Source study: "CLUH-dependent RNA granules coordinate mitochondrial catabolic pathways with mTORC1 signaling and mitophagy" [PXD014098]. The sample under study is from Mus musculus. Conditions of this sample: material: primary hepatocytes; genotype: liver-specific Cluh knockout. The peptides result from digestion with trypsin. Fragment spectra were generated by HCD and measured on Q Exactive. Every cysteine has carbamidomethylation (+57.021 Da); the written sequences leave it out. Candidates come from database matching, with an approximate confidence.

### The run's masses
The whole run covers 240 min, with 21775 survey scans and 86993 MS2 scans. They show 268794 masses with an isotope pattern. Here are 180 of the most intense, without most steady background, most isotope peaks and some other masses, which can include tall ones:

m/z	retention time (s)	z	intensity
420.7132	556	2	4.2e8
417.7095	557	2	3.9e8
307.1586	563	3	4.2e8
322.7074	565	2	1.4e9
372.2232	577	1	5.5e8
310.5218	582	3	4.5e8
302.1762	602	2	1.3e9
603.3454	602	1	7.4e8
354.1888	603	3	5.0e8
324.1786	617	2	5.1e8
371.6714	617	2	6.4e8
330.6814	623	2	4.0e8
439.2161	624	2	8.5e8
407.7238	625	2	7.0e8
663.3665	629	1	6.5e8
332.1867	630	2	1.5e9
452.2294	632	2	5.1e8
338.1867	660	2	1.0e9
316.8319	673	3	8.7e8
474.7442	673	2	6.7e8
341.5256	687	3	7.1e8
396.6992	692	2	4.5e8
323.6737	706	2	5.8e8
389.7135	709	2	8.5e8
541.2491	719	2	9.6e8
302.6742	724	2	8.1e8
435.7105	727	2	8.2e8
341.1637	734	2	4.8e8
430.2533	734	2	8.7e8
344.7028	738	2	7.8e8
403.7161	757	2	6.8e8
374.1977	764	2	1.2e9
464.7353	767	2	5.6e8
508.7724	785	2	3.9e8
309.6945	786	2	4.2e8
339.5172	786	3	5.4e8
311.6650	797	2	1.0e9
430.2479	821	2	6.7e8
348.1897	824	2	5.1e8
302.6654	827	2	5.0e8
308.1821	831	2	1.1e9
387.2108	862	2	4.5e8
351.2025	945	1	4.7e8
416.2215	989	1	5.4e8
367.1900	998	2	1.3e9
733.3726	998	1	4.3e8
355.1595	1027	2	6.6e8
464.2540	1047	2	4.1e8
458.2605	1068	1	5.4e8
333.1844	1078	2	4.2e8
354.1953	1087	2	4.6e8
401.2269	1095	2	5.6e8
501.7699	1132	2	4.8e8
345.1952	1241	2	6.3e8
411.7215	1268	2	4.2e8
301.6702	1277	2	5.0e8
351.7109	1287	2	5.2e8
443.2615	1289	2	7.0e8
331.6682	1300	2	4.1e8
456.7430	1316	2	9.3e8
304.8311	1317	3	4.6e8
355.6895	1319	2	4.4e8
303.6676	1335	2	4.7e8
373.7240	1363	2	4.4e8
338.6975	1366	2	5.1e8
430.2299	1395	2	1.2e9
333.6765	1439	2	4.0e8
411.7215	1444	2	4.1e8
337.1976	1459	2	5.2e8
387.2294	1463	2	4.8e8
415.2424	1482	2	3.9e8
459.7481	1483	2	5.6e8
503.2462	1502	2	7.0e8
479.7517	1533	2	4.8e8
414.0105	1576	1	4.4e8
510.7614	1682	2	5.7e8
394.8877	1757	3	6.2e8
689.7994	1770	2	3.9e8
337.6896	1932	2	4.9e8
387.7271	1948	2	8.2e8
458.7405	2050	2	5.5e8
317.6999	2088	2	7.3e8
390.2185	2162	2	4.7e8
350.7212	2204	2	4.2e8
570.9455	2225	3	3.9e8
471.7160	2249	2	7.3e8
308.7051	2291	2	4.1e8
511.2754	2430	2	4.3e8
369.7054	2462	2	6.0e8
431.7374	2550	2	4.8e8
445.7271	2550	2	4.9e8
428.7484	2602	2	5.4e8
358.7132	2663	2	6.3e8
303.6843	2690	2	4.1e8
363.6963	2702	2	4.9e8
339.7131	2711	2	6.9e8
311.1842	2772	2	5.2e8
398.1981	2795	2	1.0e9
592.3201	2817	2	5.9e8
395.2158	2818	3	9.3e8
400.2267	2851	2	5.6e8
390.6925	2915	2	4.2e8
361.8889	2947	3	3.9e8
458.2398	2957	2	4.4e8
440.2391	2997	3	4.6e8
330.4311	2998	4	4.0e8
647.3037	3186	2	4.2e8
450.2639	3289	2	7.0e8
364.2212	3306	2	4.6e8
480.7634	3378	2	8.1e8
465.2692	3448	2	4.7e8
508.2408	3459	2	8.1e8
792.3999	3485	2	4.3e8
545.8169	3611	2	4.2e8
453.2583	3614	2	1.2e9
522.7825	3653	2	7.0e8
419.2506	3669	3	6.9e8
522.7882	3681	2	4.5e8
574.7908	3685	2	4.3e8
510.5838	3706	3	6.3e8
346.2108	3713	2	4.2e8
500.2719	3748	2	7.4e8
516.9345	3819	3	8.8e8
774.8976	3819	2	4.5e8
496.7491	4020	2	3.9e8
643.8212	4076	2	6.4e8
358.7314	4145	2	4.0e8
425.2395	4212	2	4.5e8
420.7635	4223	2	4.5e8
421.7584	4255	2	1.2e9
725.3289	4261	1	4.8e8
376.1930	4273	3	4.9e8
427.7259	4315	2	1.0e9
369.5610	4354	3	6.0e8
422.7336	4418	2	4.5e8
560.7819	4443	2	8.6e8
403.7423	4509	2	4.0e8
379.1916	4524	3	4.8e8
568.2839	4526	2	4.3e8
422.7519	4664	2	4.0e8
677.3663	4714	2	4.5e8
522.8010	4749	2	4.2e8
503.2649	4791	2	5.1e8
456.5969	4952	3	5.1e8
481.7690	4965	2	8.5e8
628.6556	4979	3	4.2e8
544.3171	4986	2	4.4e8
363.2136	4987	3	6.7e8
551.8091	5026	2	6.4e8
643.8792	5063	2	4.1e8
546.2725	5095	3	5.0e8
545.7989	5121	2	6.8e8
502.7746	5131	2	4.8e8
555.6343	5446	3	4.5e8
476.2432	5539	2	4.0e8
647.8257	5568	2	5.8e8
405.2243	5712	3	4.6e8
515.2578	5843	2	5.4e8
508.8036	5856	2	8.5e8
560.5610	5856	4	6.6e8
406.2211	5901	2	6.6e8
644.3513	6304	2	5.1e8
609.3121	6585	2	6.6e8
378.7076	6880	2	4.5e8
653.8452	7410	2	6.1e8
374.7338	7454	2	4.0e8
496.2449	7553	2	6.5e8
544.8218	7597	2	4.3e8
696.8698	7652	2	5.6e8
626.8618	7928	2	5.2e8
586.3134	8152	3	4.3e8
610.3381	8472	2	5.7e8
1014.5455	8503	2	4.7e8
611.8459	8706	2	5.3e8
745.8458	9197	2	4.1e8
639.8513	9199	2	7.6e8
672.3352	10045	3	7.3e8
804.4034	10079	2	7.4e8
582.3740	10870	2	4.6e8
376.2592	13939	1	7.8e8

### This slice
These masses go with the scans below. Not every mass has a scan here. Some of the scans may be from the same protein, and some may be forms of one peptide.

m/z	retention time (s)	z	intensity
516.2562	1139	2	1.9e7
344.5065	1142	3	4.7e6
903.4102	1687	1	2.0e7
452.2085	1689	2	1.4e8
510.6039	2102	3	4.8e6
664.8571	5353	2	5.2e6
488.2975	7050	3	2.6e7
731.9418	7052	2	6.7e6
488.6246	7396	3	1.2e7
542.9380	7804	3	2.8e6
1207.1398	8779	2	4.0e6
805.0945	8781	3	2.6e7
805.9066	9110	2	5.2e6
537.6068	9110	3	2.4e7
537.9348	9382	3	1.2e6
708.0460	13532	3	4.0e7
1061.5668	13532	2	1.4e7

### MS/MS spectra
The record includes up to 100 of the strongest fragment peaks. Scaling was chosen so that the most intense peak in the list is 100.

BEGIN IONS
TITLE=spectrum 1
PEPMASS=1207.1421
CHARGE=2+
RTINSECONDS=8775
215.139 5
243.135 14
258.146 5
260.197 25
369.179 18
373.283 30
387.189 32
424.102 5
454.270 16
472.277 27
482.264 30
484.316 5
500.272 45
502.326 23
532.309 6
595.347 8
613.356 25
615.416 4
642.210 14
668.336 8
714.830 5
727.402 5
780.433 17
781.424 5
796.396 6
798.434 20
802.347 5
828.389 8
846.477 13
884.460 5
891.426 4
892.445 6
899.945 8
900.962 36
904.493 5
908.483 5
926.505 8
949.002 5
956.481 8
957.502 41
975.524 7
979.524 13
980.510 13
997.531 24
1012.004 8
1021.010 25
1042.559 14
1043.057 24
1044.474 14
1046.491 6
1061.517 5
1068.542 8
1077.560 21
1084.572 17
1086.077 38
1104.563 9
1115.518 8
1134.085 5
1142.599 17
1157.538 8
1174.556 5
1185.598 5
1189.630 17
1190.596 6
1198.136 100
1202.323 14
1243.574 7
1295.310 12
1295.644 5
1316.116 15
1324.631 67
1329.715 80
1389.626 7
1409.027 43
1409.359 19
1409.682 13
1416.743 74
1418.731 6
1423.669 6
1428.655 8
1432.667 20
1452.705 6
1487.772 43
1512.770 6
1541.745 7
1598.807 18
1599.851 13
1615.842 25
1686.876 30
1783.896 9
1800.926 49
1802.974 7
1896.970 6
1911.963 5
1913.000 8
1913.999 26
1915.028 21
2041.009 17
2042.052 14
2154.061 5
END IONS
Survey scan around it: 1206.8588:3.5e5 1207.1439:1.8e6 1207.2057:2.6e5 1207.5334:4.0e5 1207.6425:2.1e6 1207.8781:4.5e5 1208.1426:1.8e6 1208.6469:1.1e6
Possible identities:
  EISGIINAQASPKEECALEIIK (prob. 99%)
Fragment assignments: 215.139 a_2, 243.135 b_2, 258.146 int. KE, 260.197 y_2, 369.179 b_4-H2O, 373.283 y_3, 387.189 b_4, 472.277 a_5, 482.264 b_5-H2O, 484.316 y_4-H2O, 500.272 b_5, 502.326 y_4, 595.347 b_6-H2O, 613.356 b_6, 615.416 y_5, 727.402 b_7, 780.433 b_8-H2O, 781.424 b_8-NH3, 798.434 b_8, 846.477 y_7, 891.426 b_17-NH3²⁺, 892.445 y_16-NH3²⁺, 899.945 b_17²⁺, 900.962 y_16²⁺, 908.483 b_9-H2O, 926.505 b_9, 949.002 y_17-NH3²⁺, 956.481 b_18²⁺, 957.502 y_17²⁺, 975.524 y_8, 979.524 b_10-H2O, 980.510 b_10-NH3, 997.531 b_10, 1012.004 b_19-H2O²⁺, 1021.010 b_19²⁺, 1042.559 y_19²⁺, 1043.057 y_19²⁺ M+1, 1068.542 b_20-H2O²⁺, 1077.560 b_20²⁺, 1084.572 b_11, 1086.077 y_20²⁺, 1104.563 y_9, 1134.085 b_21²⁺, 1142.599 y_21²⁺, 1198.136 parent-H2O²⁺, 1329.715 y_11, 1416.743 y_12, 1487.772 y_13, 1598.807 y_14-NH3, 1615.842 y_14, 1686.876 y_15, 1783.896 y_16-NH3, 1800.926 y_16, 1896.970 y_17-NH3, 1911.963 b_18, 1913.999 y_17, 2041.009 b_19, 2154.061 b_20

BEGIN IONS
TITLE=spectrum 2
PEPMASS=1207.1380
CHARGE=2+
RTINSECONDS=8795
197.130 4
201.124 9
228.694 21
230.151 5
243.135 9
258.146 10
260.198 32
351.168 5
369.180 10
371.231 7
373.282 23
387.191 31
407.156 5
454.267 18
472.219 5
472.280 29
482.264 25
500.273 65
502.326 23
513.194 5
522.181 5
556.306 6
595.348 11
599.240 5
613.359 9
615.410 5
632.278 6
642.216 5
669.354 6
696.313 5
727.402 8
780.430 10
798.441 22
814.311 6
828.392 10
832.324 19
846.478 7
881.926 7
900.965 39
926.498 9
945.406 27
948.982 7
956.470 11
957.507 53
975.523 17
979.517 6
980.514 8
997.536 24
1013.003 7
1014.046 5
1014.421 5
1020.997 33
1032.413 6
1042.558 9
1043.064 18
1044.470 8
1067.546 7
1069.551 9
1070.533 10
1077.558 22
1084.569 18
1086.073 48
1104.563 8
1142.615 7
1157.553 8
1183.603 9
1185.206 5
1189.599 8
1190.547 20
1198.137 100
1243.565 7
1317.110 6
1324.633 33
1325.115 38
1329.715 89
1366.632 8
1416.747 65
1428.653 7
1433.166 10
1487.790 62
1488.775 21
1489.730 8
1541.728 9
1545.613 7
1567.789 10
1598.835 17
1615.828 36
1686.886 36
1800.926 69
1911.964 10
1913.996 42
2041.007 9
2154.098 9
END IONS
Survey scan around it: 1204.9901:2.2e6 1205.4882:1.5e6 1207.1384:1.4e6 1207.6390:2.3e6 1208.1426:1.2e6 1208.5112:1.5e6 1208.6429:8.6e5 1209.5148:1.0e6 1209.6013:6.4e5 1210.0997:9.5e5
The same precursor as scan 1 and at about the same time. Shared peaks include that scan's y_15, y_16, y_16²⁺, y_17, y_17²⁺, y_19²⁺, y_20²⁺ and y_21²⁺.
Possible identities:
  EISGIINAQASPKEECALEIIK (prob. 99%)
Fragment assignments: 201.124 int. IS, 230.151 int. KE-CO, 243.135 b_2, 258.146 int. KE, 260.198 y_2, 369.180 b_4-H2O, 371.231 int. ISGI, 373.282 y_3, 387.191 b_4, 472.280 a_5, 482.264 b_5-H2O, 500.273 b_5, 502.326 y_4, 595.348 b_6-H2O, 613.359 b_6, 615.410 y_5, 727.402 b_7, 780.430 b_8-H2O, 798.441 b_8, 846.478 y_7, 900.965 y_16²⁺, 926.498 b_9, 957.507 y_17²⁺, 975.523 y_8, 979.517 b_10-H2O, 980.514 b_10-NH3, 997.536 b_10, 1014.046 y_18²⁺, 1020.997 b_19²⁺, 1042.558 y_19²⁺, 1043.064 y_19²⁺ M+1, 1067.546 b_11-NH3, 1077.558 b_20²⁺, 1084.569 b_11, 1086.073 y_20²⁺, 1104.563 y_9, 1142.615 y_21²⁺, 1198.137 parent-H2O²⁺, 1329.715 y_11, 1416.747 y_12, 1487.790 y_13, 1567.789 b_15, 1598.835 y_14-NH3, 1615.828 y_14, 1686.886 y_15, 1800.926 y_16, 1911.964 b_18, 1913.996 y_17, 2041.007 b_19, 2154.098 b_20

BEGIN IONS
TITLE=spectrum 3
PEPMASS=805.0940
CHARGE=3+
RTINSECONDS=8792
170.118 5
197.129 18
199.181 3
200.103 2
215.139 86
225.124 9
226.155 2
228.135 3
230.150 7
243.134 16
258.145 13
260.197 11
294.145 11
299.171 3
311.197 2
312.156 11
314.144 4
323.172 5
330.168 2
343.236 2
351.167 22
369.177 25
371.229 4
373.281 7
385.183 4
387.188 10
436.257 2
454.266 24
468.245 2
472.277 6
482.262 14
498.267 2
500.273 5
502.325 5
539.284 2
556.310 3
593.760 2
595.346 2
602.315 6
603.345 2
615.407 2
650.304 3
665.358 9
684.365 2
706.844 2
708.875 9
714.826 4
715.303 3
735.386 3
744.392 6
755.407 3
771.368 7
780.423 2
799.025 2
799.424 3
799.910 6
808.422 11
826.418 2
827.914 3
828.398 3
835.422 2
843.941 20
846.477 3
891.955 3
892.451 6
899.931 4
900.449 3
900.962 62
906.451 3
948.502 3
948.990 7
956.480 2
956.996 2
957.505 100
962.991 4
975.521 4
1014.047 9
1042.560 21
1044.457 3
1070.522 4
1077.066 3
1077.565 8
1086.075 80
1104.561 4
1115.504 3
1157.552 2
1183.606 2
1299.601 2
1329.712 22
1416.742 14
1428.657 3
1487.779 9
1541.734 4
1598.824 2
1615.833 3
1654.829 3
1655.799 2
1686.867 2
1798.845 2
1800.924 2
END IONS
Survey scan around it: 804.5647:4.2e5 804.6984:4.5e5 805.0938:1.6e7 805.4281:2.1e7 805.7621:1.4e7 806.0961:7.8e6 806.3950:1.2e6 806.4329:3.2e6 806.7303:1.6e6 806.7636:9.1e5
Same neutral mass as scan 2, in a different charge state and at about the same time. Shared peaks include that scan's y_14, y_15, y_16, y_16²⁺, y_17²⁺, y_18²⁺, y_19²⁺ and y_20²⁺.
Possible identities:
  EISGIINAQASPKEECALEIIK (prob. 99%)
Fragment assignments: 200.103 int. AQ, 215.139 a_2, 225.124 b_2-H2O, 226.155 int. PK, 228.135 int. IN, 230.150 int. KE-CO, 243.134 b_2, 258.145 int. KE, 260.197 y_2, 299.171 int. INA, 312.156 b_3-H2O, 314.144 int. NAQ, 330.168 b_3, 369.177 b_4-H2O, 371.229 int. ISGI, 373.281 y_3, 385.183 int. NAQA, 387.188 b_4, 472.277 a_5, 482.262 b_5-H2O, 500.273 b_5, 502.325 y_4, 595.346 b_6-H2O, 615.407 y_5, 665.358 y_11²⁺, 708.875 y_12²⁺, 735.386 y_13-H2O²⁺, 744.392 y_13²⁺, 780.423 b_8-H2O, 799.424 parent-NH3³⁺, 799.910 y_14-NH3²⁺, 808.422 y_14²⁺, 835.422 y_15-NH3²⁺, 843.941 y_15²⁺, 846.477 y_7, 891.955 y_16-H2O²⁺, 892.451 y_16-NH3²⁺, 899.931 b_17²⁺, 900.962 y_16²⁺, 948.502 y_17-H2O²⁺, 948.990 y_17-NH3²⁺, 956.480 b_18²⁺, 957.505 y_17²⁺, 975.521 y_8, 1014.047 y_18²⁺, 1042.560 y_19²⁺, 1077.066 y_20-H2O²⁺, 1077.565 y_20-NH3²⁺, 1086.075 y_20²⁺, 1104.561 y_9, 1329.712 y_11, 1416.742 y_12, 1487.779 y_13, 1598.824 y_14-NH3, 1615.833 y_14, 1686.867 y_15, 1800.924 y_16

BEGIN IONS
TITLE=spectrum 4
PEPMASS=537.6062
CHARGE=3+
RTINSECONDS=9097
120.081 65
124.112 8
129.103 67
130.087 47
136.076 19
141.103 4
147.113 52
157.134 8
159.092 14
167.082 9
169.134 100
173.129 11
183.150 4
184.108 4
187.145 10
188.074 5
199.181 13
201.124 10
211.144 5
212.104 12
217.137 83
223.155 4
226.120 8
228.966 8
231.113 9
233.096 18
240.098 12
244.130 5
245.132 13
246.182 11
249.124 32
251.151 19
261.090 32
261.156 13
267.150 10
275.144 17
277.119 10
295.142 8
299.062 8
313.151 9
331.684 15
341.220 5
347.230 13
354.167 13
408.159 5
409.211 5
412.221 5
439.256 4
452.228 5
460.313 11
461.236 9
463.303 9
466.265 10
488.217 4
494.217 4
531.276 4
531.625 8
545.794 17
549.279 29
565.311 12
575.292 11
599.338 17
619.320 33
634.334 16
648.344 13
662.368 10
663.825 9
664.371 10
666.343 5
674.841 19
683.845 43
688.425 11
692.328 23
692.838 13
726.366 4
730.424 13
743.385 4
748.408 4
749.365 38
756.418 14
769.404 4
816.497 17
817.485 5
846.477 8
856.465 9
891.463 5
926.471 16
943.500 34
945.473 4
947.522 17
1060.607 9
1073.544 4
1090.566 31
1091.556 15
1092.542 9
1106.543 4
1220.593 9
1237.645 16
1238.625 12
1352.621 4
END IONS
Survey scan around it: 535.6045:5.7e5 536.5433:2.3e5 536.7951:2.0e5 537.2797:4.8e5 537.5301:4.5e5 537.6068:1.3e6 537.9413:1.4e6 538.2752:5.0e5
Possible identities:
  IMEFFSLRYYNK (prob. 99%)
Fragment assignments: 120.081 Imm-F, 129.103 y_1-H2O, 130.087 y_1-NH3, 136.076 Imm-Y, 147.113 y_1, 217.137 a_2, 244.130 y_2-NH3, 245.132 b_2, 261.156 y_2, 408.159 int. MEF, 545.794 y_8²⁺, 619.320 y_9²⁺, 674.841 y_10-H2O²⁺, 683.845 y_10²⁺, 726.366 y_5-NH3, 743.385 y_5, 749.365 y_11²⁺, 856.465 y_6, 926.471 y_7-NH3, 943.500 y_7, 1073.544 y_8-NH3, 1090.566 y_8, 1237.645 y_9

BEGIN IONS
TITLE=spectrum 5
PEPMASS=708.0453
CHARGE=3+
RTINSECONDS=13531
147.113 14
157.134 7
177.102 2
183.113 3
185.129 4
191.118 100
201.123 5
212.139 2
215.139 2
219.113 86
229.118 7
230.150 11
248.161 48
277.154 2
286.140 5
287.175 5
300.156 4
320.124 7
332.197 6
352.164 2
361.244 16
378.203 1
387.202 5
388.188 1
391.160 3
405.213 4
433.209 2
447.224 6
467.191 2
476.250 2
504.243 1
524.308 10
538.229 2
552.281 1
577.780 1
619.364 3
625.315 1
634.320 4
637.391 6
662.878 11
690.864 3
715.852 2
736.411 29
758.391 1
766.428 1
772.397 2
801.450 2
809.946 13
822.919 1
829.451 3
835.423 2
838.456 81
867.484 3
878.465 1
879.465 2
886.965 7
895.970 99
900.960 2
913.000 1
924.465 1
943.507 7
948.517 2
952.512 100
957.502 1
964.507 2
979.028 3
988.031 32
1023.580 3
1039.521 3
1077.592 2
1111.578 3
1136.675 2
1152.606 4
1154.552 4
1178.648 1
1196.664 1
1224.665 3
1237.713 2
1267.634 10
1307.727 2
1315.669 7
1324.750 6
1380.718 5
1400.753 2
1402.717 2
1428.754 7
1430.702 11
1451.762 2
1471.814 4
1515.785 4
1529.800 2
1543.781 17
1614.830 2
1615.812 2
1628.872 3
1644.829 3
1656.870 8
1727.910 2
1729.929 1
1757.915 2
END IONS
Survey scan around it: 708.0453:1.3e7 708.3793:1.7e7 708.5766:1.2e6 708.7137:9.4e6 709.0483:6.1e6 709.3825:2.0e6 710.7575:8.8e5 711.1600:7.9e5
Possible identities:
  FALDGFFSTIRTELYITK (prob. 99%)
Fragment assignments: 147.113 y_1, 157.134 int. AL-CO, 185.129 int. AL, 191.118 a_2, 201.123 int. LD-CO, 215.139 int. TI, 219.113 b_2, 229.118 int. LD, 230.150 y_2-H2O, 248.161 y_2, 277.154 int. LY, 286.140 int. LDG, 300.156 int. ALD, 320.124 int. DGF, 332.197 b_3, 352.164 int. GFF, 361.244 y_3, 378.203 int. YIT, 433.209 int. LDGF, 447.224 b_4, 467.191 int. DGFF, 476.250 a_5, 504.243 b_5, 524.308 y_4, 619.364 y_10²⁺, 637.391 y_5, 662.878 y_11²⁺, 736.411 y_12²⁺, 766.428 y_6, 809.946 y_13²⁺, 829.451 y_14-H2O²⁺, 838.456 y_14²⁺, 867.484 y_7, 886.965 y_15-H2O²⁺, 895.970 y_15²⁺, 943.507 y_16-H2O²⁺, 952.512 y_16²⁺, 979.028 y_17-H2O²⁺, 988.031 y_17²⁺, 1023.580 y_8, 1136.675 y_9, 1237.713 y_10, 1307.727 y_11-NH3, 1324.750 y_11, 1471.814 y_12

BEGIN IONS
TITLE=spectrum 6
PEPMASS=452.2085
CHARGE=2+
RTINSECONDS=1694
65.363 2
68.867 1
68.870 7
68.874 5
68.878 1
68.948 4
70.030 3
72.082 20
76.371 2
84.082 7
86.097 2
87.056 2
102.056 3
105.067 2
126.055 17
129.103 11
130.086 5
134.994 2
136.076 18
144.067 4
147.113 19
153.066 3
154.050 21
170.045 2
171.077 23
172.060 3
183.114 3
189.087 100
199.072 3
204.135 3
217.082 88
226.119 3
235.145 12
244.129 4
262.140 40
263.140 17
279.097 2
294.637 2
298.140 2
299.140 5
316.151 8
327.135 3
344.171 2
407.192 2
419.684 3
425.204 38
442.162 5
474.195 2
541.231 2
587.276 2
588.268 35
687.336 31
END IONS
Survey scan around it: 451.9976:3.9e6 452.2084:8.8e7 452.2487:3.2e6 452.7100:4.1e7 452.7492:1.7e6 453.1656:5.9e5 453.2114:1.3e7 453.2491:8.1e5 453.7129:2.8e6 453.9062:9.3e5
Possible identities:
  SEVYYDK (prob. 99%)
Fragment assignments: 72.082 Imm-V, 84.082 Imm-K-NH3, 102.056 Imm-E, 129.103 y_1-H2O, 130.086 y_1-NH3, 136.076 Imm-Y, 147.113 y_1, 189.087 a_2, 199.072 b_2-H2O, 217.082 b_2, 235.145 int. VY-CO, 244.129 y_2-H2O, 262.140 y_2, 263.140 int. VY, 279.097 int. YD, 294.637 y_4²⁺, 298.140 b_3-H2O, 299.140 int. YY-CO, 316.151 b_3, 327.135 int. YY, 344.171 y_5²⁺, 407.192 y_3-H2O, 425.204 y_3, 442.162 int. YYD, 541.231 int. VYYD, 588.268 y_4, 687.336 y_5

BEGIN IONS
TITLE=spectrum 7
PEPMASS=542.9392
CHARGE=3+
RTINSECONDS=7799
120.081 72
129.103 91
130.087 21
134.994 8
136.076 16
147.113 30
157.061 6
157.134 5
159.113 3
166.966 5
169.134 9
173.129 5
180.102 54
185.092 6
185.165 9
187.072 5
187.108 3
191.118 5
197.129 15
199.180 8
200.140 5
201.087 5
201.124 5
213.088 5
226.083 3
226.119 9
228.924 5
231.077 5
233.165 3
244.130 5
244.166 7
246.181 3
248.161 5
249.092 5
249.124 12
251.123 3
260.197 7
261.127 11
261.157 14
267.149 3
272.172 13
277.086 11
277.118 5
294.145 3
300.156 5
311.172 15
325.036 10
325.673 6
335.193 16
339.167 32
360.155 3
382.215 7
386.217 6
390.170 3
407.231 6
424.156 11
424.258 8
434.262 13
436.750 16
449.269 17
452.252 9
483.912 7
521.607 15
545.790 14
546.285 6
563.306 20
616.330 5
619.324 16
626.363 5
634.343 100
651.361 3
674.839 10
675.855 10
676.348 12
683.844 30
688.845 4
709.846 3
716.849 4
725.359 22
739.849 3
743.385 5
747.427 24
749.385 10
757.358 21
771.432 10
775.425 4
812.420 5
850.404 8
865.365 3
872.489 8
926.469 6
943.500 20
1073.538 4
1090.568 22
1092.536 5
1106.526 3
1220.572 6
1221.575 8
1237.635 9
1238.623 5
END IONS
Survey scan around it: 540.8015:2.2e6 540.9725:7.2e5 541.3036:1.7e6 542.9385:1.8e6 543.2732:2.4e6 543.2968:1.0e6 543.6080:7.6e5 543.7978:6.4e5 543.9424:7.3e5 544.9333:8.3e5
Compared with scan 4, the neutral mass is about 16.00 Da heavier. Recurring here: scan 4's y_2, y_5, y_7, y_8, y_8²⁺, y_9, y_9²⁺ and y_10²⁺. Moved by the same mass, divided by the ion's charge: scan 4's b_2 to 261.127, y_11²⁺ to 757.358.
Possible identities:
  IM(+15.99)EFFSLRYYNK (prob. 99%)
Fragment assignments: 120.081 Imm-F, 129.103 y_1-H2O, 130.087 y_1-NH3, 136.076 Imm-Y, 147.113 y_1, 197.129 b_2-CH4SO, 244.130 y_2-NH3, 261.127 b_2, 261.157 y_2, 294.145 y_4²⁺, 390.170 b_3, 424.156 int. M(+15.99)EF, 521.607 parent-CH4SO³⁺, 545.790 y_8²⁺, 619.324 y_9²⁺, 674.839 y_10-H2O²⁺, 683.844 y_10²⁺, 725.359 y_11-CH4SO²⁺, 743.385 y_5, 757.358 y_11²⁺, 926.469 y_7-NH3, 943.500 y_7, 1073.538 y_8-NH3, 1090.568 y_8, 1237.635 y_9

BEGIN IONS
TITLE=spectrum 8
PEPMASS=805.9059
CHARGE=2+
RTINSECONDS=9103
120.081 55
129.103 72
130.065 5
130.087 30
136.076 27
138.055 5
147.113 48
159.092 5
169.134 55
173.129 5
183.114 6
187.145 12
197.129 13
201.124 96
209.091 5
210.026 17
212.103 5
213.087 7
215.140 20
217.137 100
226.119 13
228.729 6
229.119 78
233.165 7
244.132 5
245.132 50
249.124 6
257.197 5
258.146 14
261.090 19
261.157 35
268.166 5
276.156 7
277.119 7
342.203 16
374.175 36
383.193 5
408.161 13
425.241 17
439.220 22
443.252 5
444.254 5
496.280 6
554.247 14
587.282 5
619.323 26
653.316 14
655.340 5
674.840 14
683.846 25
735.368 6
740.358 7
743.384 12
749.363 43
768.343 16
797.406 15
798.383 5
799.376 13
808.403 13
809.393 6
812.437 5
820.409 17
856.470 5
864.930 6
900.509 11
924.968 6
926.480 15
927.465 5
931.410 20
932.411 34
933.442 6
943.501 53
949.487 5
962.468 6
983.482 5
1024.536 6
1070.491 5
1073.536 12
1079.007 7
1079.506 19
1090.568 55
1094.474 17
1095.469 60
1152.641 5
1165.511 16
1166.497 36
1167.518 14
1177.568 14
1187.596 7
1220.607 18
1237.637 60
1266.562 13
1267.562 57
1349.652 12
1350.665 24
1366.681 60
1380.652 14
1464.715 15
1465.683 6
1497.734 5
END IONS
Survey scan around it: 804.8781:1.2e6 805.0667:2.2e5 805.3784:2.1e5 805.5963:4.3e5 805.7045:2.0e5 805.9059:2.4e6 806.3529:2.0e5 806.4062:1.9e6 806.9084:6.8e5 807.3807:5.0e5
The same neutral mass as scan 4, in a different charge state and at about the same time. The peaks in common include that scan's y_5, y_6, y_7, y_8, y_9, y_9²⁺, y_10²⁺ and y_11²⁺.
Possible identities:
  IMEFFSLRYYNK (prob. 99%)
Fragment assignments: 120.081 Imm-F, 129.103 y_1-H2O, 130.087 y_1-NH3, 136.076 Imm-Y, 147.113 y_1, 173.129 int. SL-CO, 183.114 int. SL-H2O, 201.124 int. SL, 217.137 a_2, 244.132 y_2-NH3, 245.132 b_2, 249.124 int. EF-CO, 261.090 int. ME, 261.157 y_2, 277.119 int. EF, 374.175 b_3, 408.161 int. MEF, 587.282 y_4, 619.323 y_9²⁺, 674.840 y_10-H2O²⁺, 683.846 y_10²⁺, 740.358 y_11-H2O²⁺, 743.384 y_5, 749.363 y_11²⁺, 856.470 y_6, 926.480 y_7-NH3, 943.501 y_7, 1024.536 b_8, 1073.536 y_8-NH3, 1090.568 y_8, 1187.596 b_9, 1220.607 y_9-NH3, 1237.637 y_9, 1349.652 y_10-NH3, 1350.665 b_10, 1366.681 y_10, 1464.715 b_11, 1497.734 y_11
Looks chimeric with: DLLTAYYDVDYEK [z=2] - 229.119 b_2, 276.156 y_2, 342.203 b_3, 439.220 y_3, 443.252 b_4, 554.247 y_4, 653.316 y_5, 768.343 y_6, 931.410 y_7, 1094.474 y_8, 1165.511 y_9, 1266.562 y_10

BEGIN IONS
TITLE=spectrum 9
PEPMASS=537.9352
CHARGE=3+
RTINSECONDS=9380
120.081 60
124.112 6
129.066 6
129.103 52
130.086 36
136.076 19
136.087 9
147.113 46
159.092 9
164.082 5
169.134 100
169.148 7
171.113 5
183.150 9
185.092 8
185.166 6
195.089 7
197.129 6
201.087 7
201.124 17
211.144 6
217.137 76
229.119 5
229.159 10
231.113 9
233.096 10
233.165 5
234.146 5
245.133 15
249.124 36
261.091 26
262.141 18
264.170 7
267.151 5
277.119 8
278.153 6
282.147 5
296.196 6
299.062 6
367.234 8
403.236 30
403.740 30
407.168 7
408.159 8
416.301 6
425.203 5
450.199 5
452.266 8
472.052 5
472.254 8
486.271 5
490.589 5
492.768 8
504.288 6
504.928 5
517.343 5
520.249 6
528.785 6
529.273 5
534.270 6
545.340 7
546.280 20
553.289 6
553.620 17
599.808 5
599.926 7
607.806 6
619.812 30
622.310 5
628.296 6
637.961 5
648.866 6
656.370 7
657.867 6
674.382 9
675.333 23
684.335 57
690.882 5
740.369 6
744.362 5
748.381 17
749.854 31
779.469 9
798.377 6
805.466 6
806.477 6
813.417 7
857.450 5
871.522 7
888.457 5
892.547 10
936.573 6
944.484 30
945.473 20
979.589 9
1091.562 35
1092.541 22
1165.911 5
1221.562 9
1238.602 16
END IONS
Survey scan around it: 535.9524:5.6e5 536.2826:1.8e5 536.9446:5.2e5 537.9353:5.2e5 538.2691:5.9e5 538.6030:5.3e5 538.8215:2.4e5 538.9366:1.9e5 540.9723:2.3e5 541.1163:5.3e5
Compared with scan 8, the neutral mass is about 0.99 Da heavier. The peaks in common include scan 8's b_2 and y_1. Moved by the same mass: scan 8's y_2 to 262.141, y_5 to 744.362, y_6 to 857.450, y_7 to 944.484, y_8 to 1091.562.
Possible identities:
  IMEFFSLRYYN(+0.98)K (prob. 99%)
Fragment assignments: 120.081 Imm-F, 129.103 y_1-H2O, 130.086 y_1-NH3, 136.076 Imm-Y, 147.113 y_1, 217.137 a_2, 245.133 b_2, 262.141 y_2, 408.159 int. MEF, 425.203 y_3, 546.280 y_8²⁺, 619.812 y_9²⁺, 675.333 y_10-H2O²⁺, 684.335 y_10²⁺, 744.362 y_5, 749.854 y_11²⁺, 857.450 y_6, 944.484 y_7, 1091.562 y_8, 1238.602 y_9

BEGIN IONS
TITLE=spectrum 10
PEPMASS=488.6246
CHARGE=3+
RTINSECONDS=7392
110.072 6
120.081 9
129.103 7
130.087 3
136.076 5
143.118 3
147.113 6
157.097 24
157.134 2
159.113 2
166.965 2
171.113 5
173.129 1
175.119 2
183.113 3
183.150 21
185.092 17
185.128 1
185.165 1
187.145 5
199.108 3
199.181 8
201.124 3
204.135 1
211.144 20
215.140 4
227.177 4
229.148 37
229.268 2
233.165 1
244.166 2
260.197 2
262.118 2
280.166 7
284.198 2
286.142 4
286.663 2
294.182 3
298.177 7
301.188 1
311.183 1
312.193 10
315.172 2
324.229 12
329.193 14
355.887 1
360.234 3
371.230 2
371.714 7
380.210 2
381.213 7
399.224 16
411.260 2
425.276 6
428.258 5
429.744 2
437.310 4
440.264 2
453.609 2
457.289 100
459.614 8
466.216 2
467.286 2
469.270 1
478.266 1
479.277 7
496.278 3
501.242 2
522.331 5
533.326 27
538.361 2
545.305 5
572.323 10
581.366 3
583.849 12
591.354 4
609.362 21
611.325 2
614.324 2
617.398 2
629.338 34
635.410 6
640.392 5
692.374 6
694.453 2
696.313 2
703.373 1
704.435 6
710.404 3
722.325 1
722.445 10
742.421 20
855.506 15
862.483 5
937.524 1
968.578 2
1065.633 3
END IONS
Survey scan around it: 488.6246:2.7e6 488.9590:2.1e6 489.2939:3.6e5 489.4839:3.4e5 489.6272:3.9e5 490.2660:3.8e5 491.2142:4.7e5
Possible identities:
  SPLTPILLGN(+0.98)PGRK (prob. 99%)
Fragment assignments: 129.103 y_1-H2O, 130.087 y_1-NH3, 143.118 int. LG-CO, 147.113 y_1, 157.097 a_2, 171.113 int. LG, 183.150 int. PL-CO, 185.092 b_2, 187.145 int. LT-CO, 199.108 int. TP, 199.181 int. IL-CO, 211.144 int. PL, 215.140 int. LT, 227.177 int. IL, 229.148 y_4²⁺, 280.166 b_3-H2O, 284.198 int. LLG, 286.142 int. LGN(+0.98), 286.663 y_5²⁺, 294.182 int. PLT-H2O, 298.177 b_3, 311.183 int. PGR, 312.193 int. PLT, 315.172 y_6²⁺, 324.229 int. PIL, 360.234 y_3, 371.230 a_4, 371.714 y_7²⁺, 381.213 b_4-H2O, 399.224 b_4, 425.276 int. LTPI, 428.258 y_8²⁺, 437.310 int. PILL, 440.264 y_4-NH3, 457.289 y_4, 459.614 y_13³⁺, 478.266 b_5-H2O, 496.278 b_5, 522.331 int. PLTPI, 533.326 y_10²⁺, 581.366 a_6, 583.849 y_11²⁺, 591.354 b_6-H2O, 609.362 b_6, 629.338 y_6, 635.410 int. PLTPIL, 640.392 y_12²⁺, 694.453 a_7, 704.435 b_7-H2O, 722.445 b_7, 742.421 y_7, 855.506 y_8, 1065.633 y_10

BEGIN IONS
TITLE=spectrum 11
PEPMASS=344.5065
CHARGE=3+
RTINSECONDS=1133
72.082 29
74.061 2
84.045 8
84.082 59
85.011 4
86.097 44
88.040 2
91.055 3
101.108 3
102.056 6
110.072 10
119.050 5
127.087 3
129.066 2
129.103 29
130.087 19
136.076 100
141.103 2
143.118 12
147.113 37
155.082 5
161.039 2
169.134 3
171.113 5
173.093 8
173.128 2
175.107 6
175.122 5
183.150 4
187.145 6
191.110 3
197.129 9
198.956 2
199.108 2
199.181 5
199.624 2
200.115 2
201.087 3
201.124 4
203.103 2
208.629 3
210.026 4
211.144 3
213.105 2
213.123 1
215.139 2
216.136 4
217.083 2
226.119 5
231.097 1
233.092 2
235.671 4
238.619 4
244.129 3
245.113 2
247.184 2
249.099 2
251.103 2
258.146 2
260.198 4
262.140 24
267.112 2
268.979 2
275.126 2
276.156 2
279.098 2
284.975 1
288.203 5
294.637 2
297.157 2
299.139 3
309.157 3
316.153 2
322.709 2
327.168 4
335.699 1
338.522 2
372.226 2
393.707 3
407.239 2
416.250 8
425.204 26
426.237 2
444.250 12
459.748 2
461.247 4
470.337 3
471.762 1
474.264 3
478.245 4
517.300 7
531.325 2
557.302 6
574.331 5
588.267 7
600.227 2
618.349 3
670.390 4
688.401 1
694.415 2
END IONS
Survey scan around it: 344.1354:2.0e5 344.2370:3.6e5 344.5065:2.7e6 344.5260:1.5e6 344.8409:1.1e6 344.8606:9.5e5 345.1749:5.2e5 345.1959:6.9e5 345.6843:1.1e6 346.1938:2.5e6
Relative to scan 6, the neutral mass is about 128.10 Da heavier. Recurring here: that scan's y_1, y_2, y_3, y_4 and y_4²⁺. Moved by the same mass: scan 6's b_3 to 444.250 (b_4 here).
Possible identities:
  KSEVYYDK (prob. 99%)
Fragment assignments: 72.082 Imm-V, 74.061 y_1²⁺, 84.045 Imm-E-H2O, 84.082 Imm-K-NH3, 88.040 Imm-D, 101.108 a_1, 102.056 Imm-E, 129.103 y_1-H2O, 130.087 y_1-NH3, 136.076 Imm-Y, 147.113 y_1, 173.093 b_3²⁺, 199.108 b_2-NH3, 213.105 y_3²⁺, 216.136 b_2, 217.083 int. SE, 244.129 y_2-H2O, 245.113 y_2-NH3, 251.103 int. YD-CO, 262.140 y_2, 279.098 int. YD, 294.637 y_4²⁺, 316.153 int. SEV, 327.168 b_3-H2O, 416.250 a_4, 425.204 y_3, 426.237 b_4-H2O, 444.250 b_4, 588.267 y_4

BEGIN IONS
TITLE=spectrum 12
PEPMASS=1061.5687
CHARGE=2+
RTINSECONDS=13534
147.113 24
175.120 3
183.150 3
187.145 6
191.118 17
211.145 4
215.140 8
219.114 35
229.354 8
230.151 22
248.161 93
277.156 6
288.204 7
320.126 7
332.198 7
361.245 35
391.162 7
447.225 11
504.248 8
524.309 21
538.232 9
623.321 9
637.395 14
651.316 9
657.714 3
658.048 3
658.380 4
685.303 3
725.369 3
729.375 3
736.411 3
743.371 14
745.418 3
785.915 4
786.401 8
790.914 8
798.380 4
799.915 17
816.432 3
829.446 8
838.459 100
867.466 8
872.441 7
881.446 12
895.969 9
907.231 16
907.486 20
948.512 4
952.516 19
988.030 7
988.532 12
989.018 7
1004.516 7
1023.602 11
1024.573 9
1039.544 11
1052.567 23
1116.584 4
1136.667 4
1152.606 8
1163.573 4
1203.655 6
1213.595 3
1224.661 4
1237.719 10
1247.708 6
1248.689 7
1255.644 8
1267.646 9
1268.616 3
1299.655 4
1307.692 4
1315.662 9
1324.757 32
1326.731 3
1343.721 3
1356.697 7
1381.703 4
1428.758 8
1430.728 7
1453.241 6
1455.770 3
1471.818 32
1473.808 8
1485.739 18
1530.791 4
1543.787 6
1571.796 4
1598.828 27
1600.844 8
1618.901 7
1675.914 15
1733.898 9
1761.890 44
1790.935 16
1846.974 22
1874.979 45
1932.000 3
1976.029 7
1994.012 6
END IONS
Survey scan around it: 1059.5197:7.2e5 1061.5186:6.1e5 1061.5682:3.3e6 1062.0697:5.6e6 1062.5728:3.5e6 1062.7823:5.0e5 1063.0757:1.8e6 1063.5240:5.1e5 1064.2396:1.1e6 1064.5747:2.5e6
Same neutral mass as scan 5, in a different charge state and at about the same time. Recurring here: scan 5's y_10, y_11, y_12, y_12²⁺, y_14²⁺, y_15²⁺, y_16²⁺ and y_17²⁺.
Possible identities:
  FALDGFFSTIRTELYITK (prob. 99%)
Fragment assignments: 147.113 y_1, 187.145 int. TI-CO, 191.118 a_2, 215.140 int. TI, 219.114 b_2, 230.151 y_2-H2O, 248.161 y_2, 277.156 int. LY, 320.126 int. DGF, 332.198 b_3, 361.245 y_3, 447.225 b_4, 504.248 b_5, 524.309 y_4, 623.321 a_6, 637.395 y_5, 651.316 b_6, 736.411 y_12²⁺, 743.371 b_13²⁺, 790.914 b_14-H2O²⁺, 798.380 b_7, 799.915 b_14²⁺, 829.446 y_14-H2O²⁺, 838.459 y_14²⁺, 872.441 b_15-H2O²⁺, 881.446 b_15²⁺, 895.969 y_15²⁺, 952.516 y_16²⁺, 988.030 y_17²⁺, 988.532 y_17²⁺ M+1, 1052.567 parent-H2O²⁺, 1136.667 y_9, 1237.719 y_10, 1255.644 b_11, 1324.757 y_11, 1356.697 b_12, 1471.818 y_12, 1485.739 b_13, 1598.828 b_14, 1618.901 y_13, 1675.914 y_14, 1733.898 a_15, 1761.890 b_15, 1790.935 y_15, 1846.974 a_16, 1874.979 b_16, 1976.029 b_17

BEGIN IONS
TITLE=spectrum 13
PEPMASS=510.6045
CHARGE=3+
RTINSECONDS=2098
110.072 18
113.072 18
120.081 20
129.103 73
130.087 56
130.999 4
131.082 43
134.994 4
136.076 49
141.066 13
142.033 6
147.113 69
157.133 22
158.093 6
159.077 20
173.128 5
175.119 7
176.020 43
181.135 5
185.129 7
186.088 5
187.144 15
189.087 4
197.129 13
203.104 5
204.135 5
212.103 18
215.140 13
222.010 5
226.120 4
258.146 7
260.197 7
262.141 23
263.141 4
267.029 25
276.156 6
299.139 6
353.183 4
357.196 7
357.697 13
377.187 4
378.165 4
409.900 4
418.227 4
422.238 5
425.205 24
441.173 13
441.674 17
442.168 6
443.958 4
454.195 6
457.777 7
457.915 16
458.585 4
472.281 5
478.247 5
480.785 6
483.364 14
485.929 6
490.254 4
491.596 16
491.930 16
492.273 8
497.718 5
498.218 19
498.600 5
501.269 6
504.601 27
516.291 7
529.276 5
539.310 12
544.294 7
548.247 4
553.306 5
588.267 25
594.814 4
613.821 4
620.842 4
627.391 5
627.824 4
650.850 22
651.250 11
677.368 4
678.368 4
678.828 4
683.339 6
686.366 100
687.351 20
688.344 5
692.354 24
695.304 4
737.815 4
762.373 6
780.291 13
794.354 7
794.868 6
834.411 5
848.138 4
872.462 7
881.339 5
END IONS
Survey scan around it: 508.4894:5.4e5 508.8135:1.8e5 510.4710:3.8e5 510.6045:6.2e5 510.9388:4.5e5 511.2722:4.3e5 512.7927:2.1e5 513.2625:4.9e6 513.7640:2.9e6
Against scan 11, the neutral mass is about 498.29 Da heavier. Recurring here: scan 11's y_1, y_2, y_3 and y_4. Shifted by that mass, divided by the ion's charge: scan 11's b_3²⁺ to 422.238 (b_8²⁺ here).
Possible identities:
  GTALRKSEVYYDK (prob. 99%)
Fragment assignments: 129.103 y_1-H2O, 130.087 y_1-NH3, 131.082 a_2, 136.076 Imm-Y, 141.066 b_2-H2O, 147.113 y_1, 157.133 int. AL-CO, 159.077 b_2, 185.129 int. AL, 212.103 b_3-H2O, 262.141 y_2, 263.141 int. VY, 422.238 b_8²⁺, 425.205 y_3, 457.915 y_11³⁺, 491.596 y_12³⁺, 491.930 y_12³⁺ M+1, 504.601 parent-H2O³⁺, 553.306 b_10²⁺, 588.267 y_4, 627.391 b_6, 650.850 y_10²⁺, 677.368 y_11-H2O²⁺, 683.339 b_12-H2O²⁺, 686.366 y_11²⁺, 692.354 b_12²⁺

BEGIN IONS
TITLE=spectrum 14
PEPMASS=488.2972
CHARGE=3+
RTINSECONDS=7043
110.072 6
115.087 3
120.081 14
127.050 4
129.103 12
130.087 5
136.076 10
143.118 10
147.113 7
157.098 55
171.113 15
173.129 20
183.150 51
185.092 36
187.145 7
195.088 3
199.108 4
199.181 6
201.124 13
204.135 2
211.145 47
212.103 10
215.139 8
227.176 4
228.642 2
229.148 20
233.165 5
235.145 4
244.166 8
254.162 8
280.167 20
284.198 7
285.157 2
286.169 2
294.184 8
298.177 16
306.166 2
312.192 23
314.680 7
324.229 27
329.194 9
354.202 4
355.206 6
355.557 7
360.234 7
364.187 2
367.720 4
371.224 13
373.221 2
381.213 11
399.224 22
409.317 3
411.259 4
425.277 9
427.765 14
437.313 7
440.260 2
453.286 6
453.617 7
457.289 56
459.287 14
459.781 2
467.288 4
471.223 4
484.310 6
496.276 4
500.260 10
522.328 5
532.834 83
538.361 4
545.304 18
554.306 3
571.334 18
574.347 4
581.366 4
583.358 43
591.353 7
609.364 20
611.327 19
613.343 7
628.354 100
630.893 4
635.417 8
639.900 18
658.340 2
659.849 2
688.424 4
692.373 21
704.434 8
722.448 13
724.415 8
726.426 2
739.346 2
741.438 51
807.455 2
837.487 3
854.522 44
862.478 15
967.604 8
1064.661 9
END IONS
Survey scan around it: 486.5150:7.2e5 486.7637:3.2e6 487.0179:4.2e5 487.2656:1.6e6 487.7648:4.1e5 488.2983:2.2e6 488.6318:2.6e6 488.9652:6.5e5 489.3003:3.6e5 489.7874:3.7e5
Compared with scan 10, this peptide measures about 0.98 Da lighter. Recurring here: scan 10's b_4, b_5, b_6, b_7, y_1, y_3, y_4 and y_4²⁺. Moved by the same mass, divided by the ion's charge: that scan's y_5²⁺ to 286.169, y_6 to 628.354, y_6²⁺ to 314.680, y_7 to 741.438, y_7²⁺ to 371.224.
Possible identities:
  SPLTPILLGNPGRK (prob. 99%)
Fragment assignments: 129.103 y_1-H2O, 130.087 y_1-NH3, 143.118 int. LG-CO, 147.113 y_1, 157.098 a_2, 171.113 int. LG, 183.150 int. PL-CO, 185.092 b_2, 187.145 int. LT-CO, 199.108 int. TP, 199.181 int. IL-CO, 211.145 int. PL, 212.103 int. NP, 215.139 int. LT, 227.176 int. IL, 229.148 y_4²⁺, 280.167 b_3-H2O, 284.198 int. LLG, 285.157 int. LGN, 286.169 y_5²⁺, 294.184 int. PLT-H2O, 298.177 b_3, 306.166 y_6-NH3²⁺, 312.192 int. PLT, 314.680 y_6²⁺, 324.229 int. PIL, 360.234 y_3, 371.224 y_7²⁺, 381.213 b_4-H2O, 399.224 b_4, 425.277 int. LTPI, 427.765 y_8²⁺, 437.313 int. PILL, 440.260 y_4-NH3, 457.289 y_4, 459.287 y_13³⁺, 484.310 y_9²⁺, 496.276 b_5, 522.328 int. PLTPI, 532.834 y_10²⁺, 554.306 y_5-NH3, 571.334 y_5, 574.347 y_11-H2O²⁺, 581.366 a_6, 583.358 y_11²⁺, 591.353 b_6-H2O, 609.364 b_6, 611.327 y_6-NH3, 628.354 y_6, 630.893 y_12-H2O²⁺, 635.417 int. PLTPIL, 639.900 y_12²⁺, 688.424 y_13²⁺, 704.434 b_7-H2O, 722.448 b_7, 724.415 y_7-NH3, 741.438 y_7, 854.522 y_8, 967.604 y_9, 1064.661 y_10

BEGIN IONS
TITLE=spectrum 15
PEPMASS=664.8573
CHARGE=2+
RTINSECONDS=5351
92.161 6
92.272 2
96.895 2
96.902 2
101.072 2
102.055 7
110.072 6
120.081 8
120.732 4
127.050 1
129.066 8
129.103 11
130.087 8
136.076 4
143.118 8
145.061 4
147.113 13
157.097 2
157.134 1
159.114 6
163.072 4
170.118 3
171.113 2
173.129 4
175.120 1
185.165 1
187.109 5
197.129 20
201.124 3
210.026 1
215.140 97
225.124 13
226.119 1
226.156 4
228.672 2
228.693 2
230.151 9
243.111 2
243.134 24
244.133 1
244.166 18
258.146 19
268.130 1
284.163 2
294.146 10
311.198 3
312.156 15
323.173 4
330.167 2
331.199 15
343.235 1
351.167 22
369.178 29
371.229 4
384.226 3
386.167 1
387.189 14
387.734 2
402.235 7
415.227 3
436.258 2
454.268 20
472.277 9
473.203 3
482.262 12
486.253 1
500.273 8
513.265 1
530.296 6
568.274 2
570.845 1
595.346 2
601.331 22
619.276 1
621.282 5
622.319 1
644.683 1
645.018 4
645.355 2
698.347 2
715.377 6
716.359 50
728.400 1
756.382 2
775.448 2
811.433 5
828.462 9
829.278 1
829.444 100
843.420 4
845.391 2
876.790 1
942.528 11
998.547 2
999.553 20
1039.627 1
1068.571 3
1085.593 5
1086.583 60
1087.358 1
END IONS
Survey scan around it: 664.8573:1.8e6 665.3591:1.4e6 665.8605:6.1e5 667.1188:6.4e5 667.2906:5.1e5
Relative to scan 3, this peptide measures about 1084.56 Da lighter. Shared peaks include scan 3's b_2, b_3, b_4 and b_5. Moved by the same mass, divided by the ion's charge: scan 3's y_16 to 716.359 (y_7 here), y_17²⁺ to 415.227 (y_8²⁺ here).
Possible identities:
  EISGIIN(+0.98)AQASPK (prob. 99%)
Fragment assignments: 101.072 Imm-Q, 102.055 a_1, 127.050 int. SG-H2O, 129.103 y_1-H2O, 130.087 y_1-NH3, 143.118 int. GI-CO, 145.061 int. SG, 147.113 y_1, 171.113 int. GI, 173.129 int. IS-CO, 201.124 int. IS, 215.140 a_2, 225.124 b_2-H2O, 226.156 y_2-H2O, 243.134 b_2, 244.166 y_2, 258.146 int. ISG, 312.156 b_3-H2O, 330.167 b_3, 331.199 y_3, 369.178 b_4-H2O, 371.229 int. ISGI, 384.226 y_4-H2O, 386.167 int. N(+0.98)AQA, 387.189 b_4, 402.235 y_4, 415.227 y_8²⁺, 472.277 a_5, 482.262 b_5-H2O, 500.273 b_5, 513.265 y_5-NH3, 530.296 y_5, 595.346 b_6-H2O, 601.331 y_6, 698.347 y_7-H2O, 716.359 y_7, 811.433 y_8-H2O, 829.444 y_8, 942.528 y_9, 999.553 y_10, 1068.571 y_11-H2O, 1086.583 y_11

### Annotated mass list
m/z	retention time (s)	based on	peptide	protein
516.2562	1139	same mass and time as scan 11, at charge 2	KSEVYYDK	Hsd11b1
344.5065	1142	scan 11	KSEVYYDK	Hsd11b1
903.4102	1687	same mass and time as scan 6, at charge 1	SEVYYDK	Hsd11b1
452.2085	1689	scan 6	SEVYYDK	Hsd11b1
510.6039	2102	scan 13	GTALRKSEVYYDK	Hsd11b1
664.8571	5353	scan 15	EISGIIN(+0.98)AQASPK	Hsd11b1
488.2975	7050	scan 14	SPLTPILLGNPGRK	Hsd11b1
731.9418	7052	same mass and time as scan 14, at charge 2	SPLTPILLGNPGRK	Hsd11b1
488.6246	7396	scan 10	SPLTPILLGN(+0.98)PGRK	Hsd11b1
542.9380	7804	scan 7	IM(+15.99)EFFSLRYYNK	Hsd11b1
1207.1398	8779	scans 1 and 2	EISGIINAQASPKEECALEIIK	Hsd11b1
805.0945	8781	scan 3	EISGIINAQASPKEECALEIIK	Hsd11b1
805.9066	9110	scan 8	IMEFFSLRYYNK	Hsd11b1
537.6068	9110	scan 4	IMEFFSLRYYNK	Hsd11b1
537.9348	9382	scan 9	IMEFFSLRYYN(+0.98)K	Hsd11b1
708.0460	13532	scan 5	FALDGFFSTIRTELYITK	Hsd11b1
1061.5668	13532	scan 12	FALDGFFSTIRTELYITK	Hsd11b1

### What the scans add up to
- Scans 1, 2, 3, 4, 5, 6, 7, 8, 9, 10, 11, 12, 13, 14 and 15: 8 peptides of 11-beta-hydroxysteroid dehydrogenase 1 (Hsd11b1, P50172). These scans cover residues 188-205 and 226-286 of its 292 residues.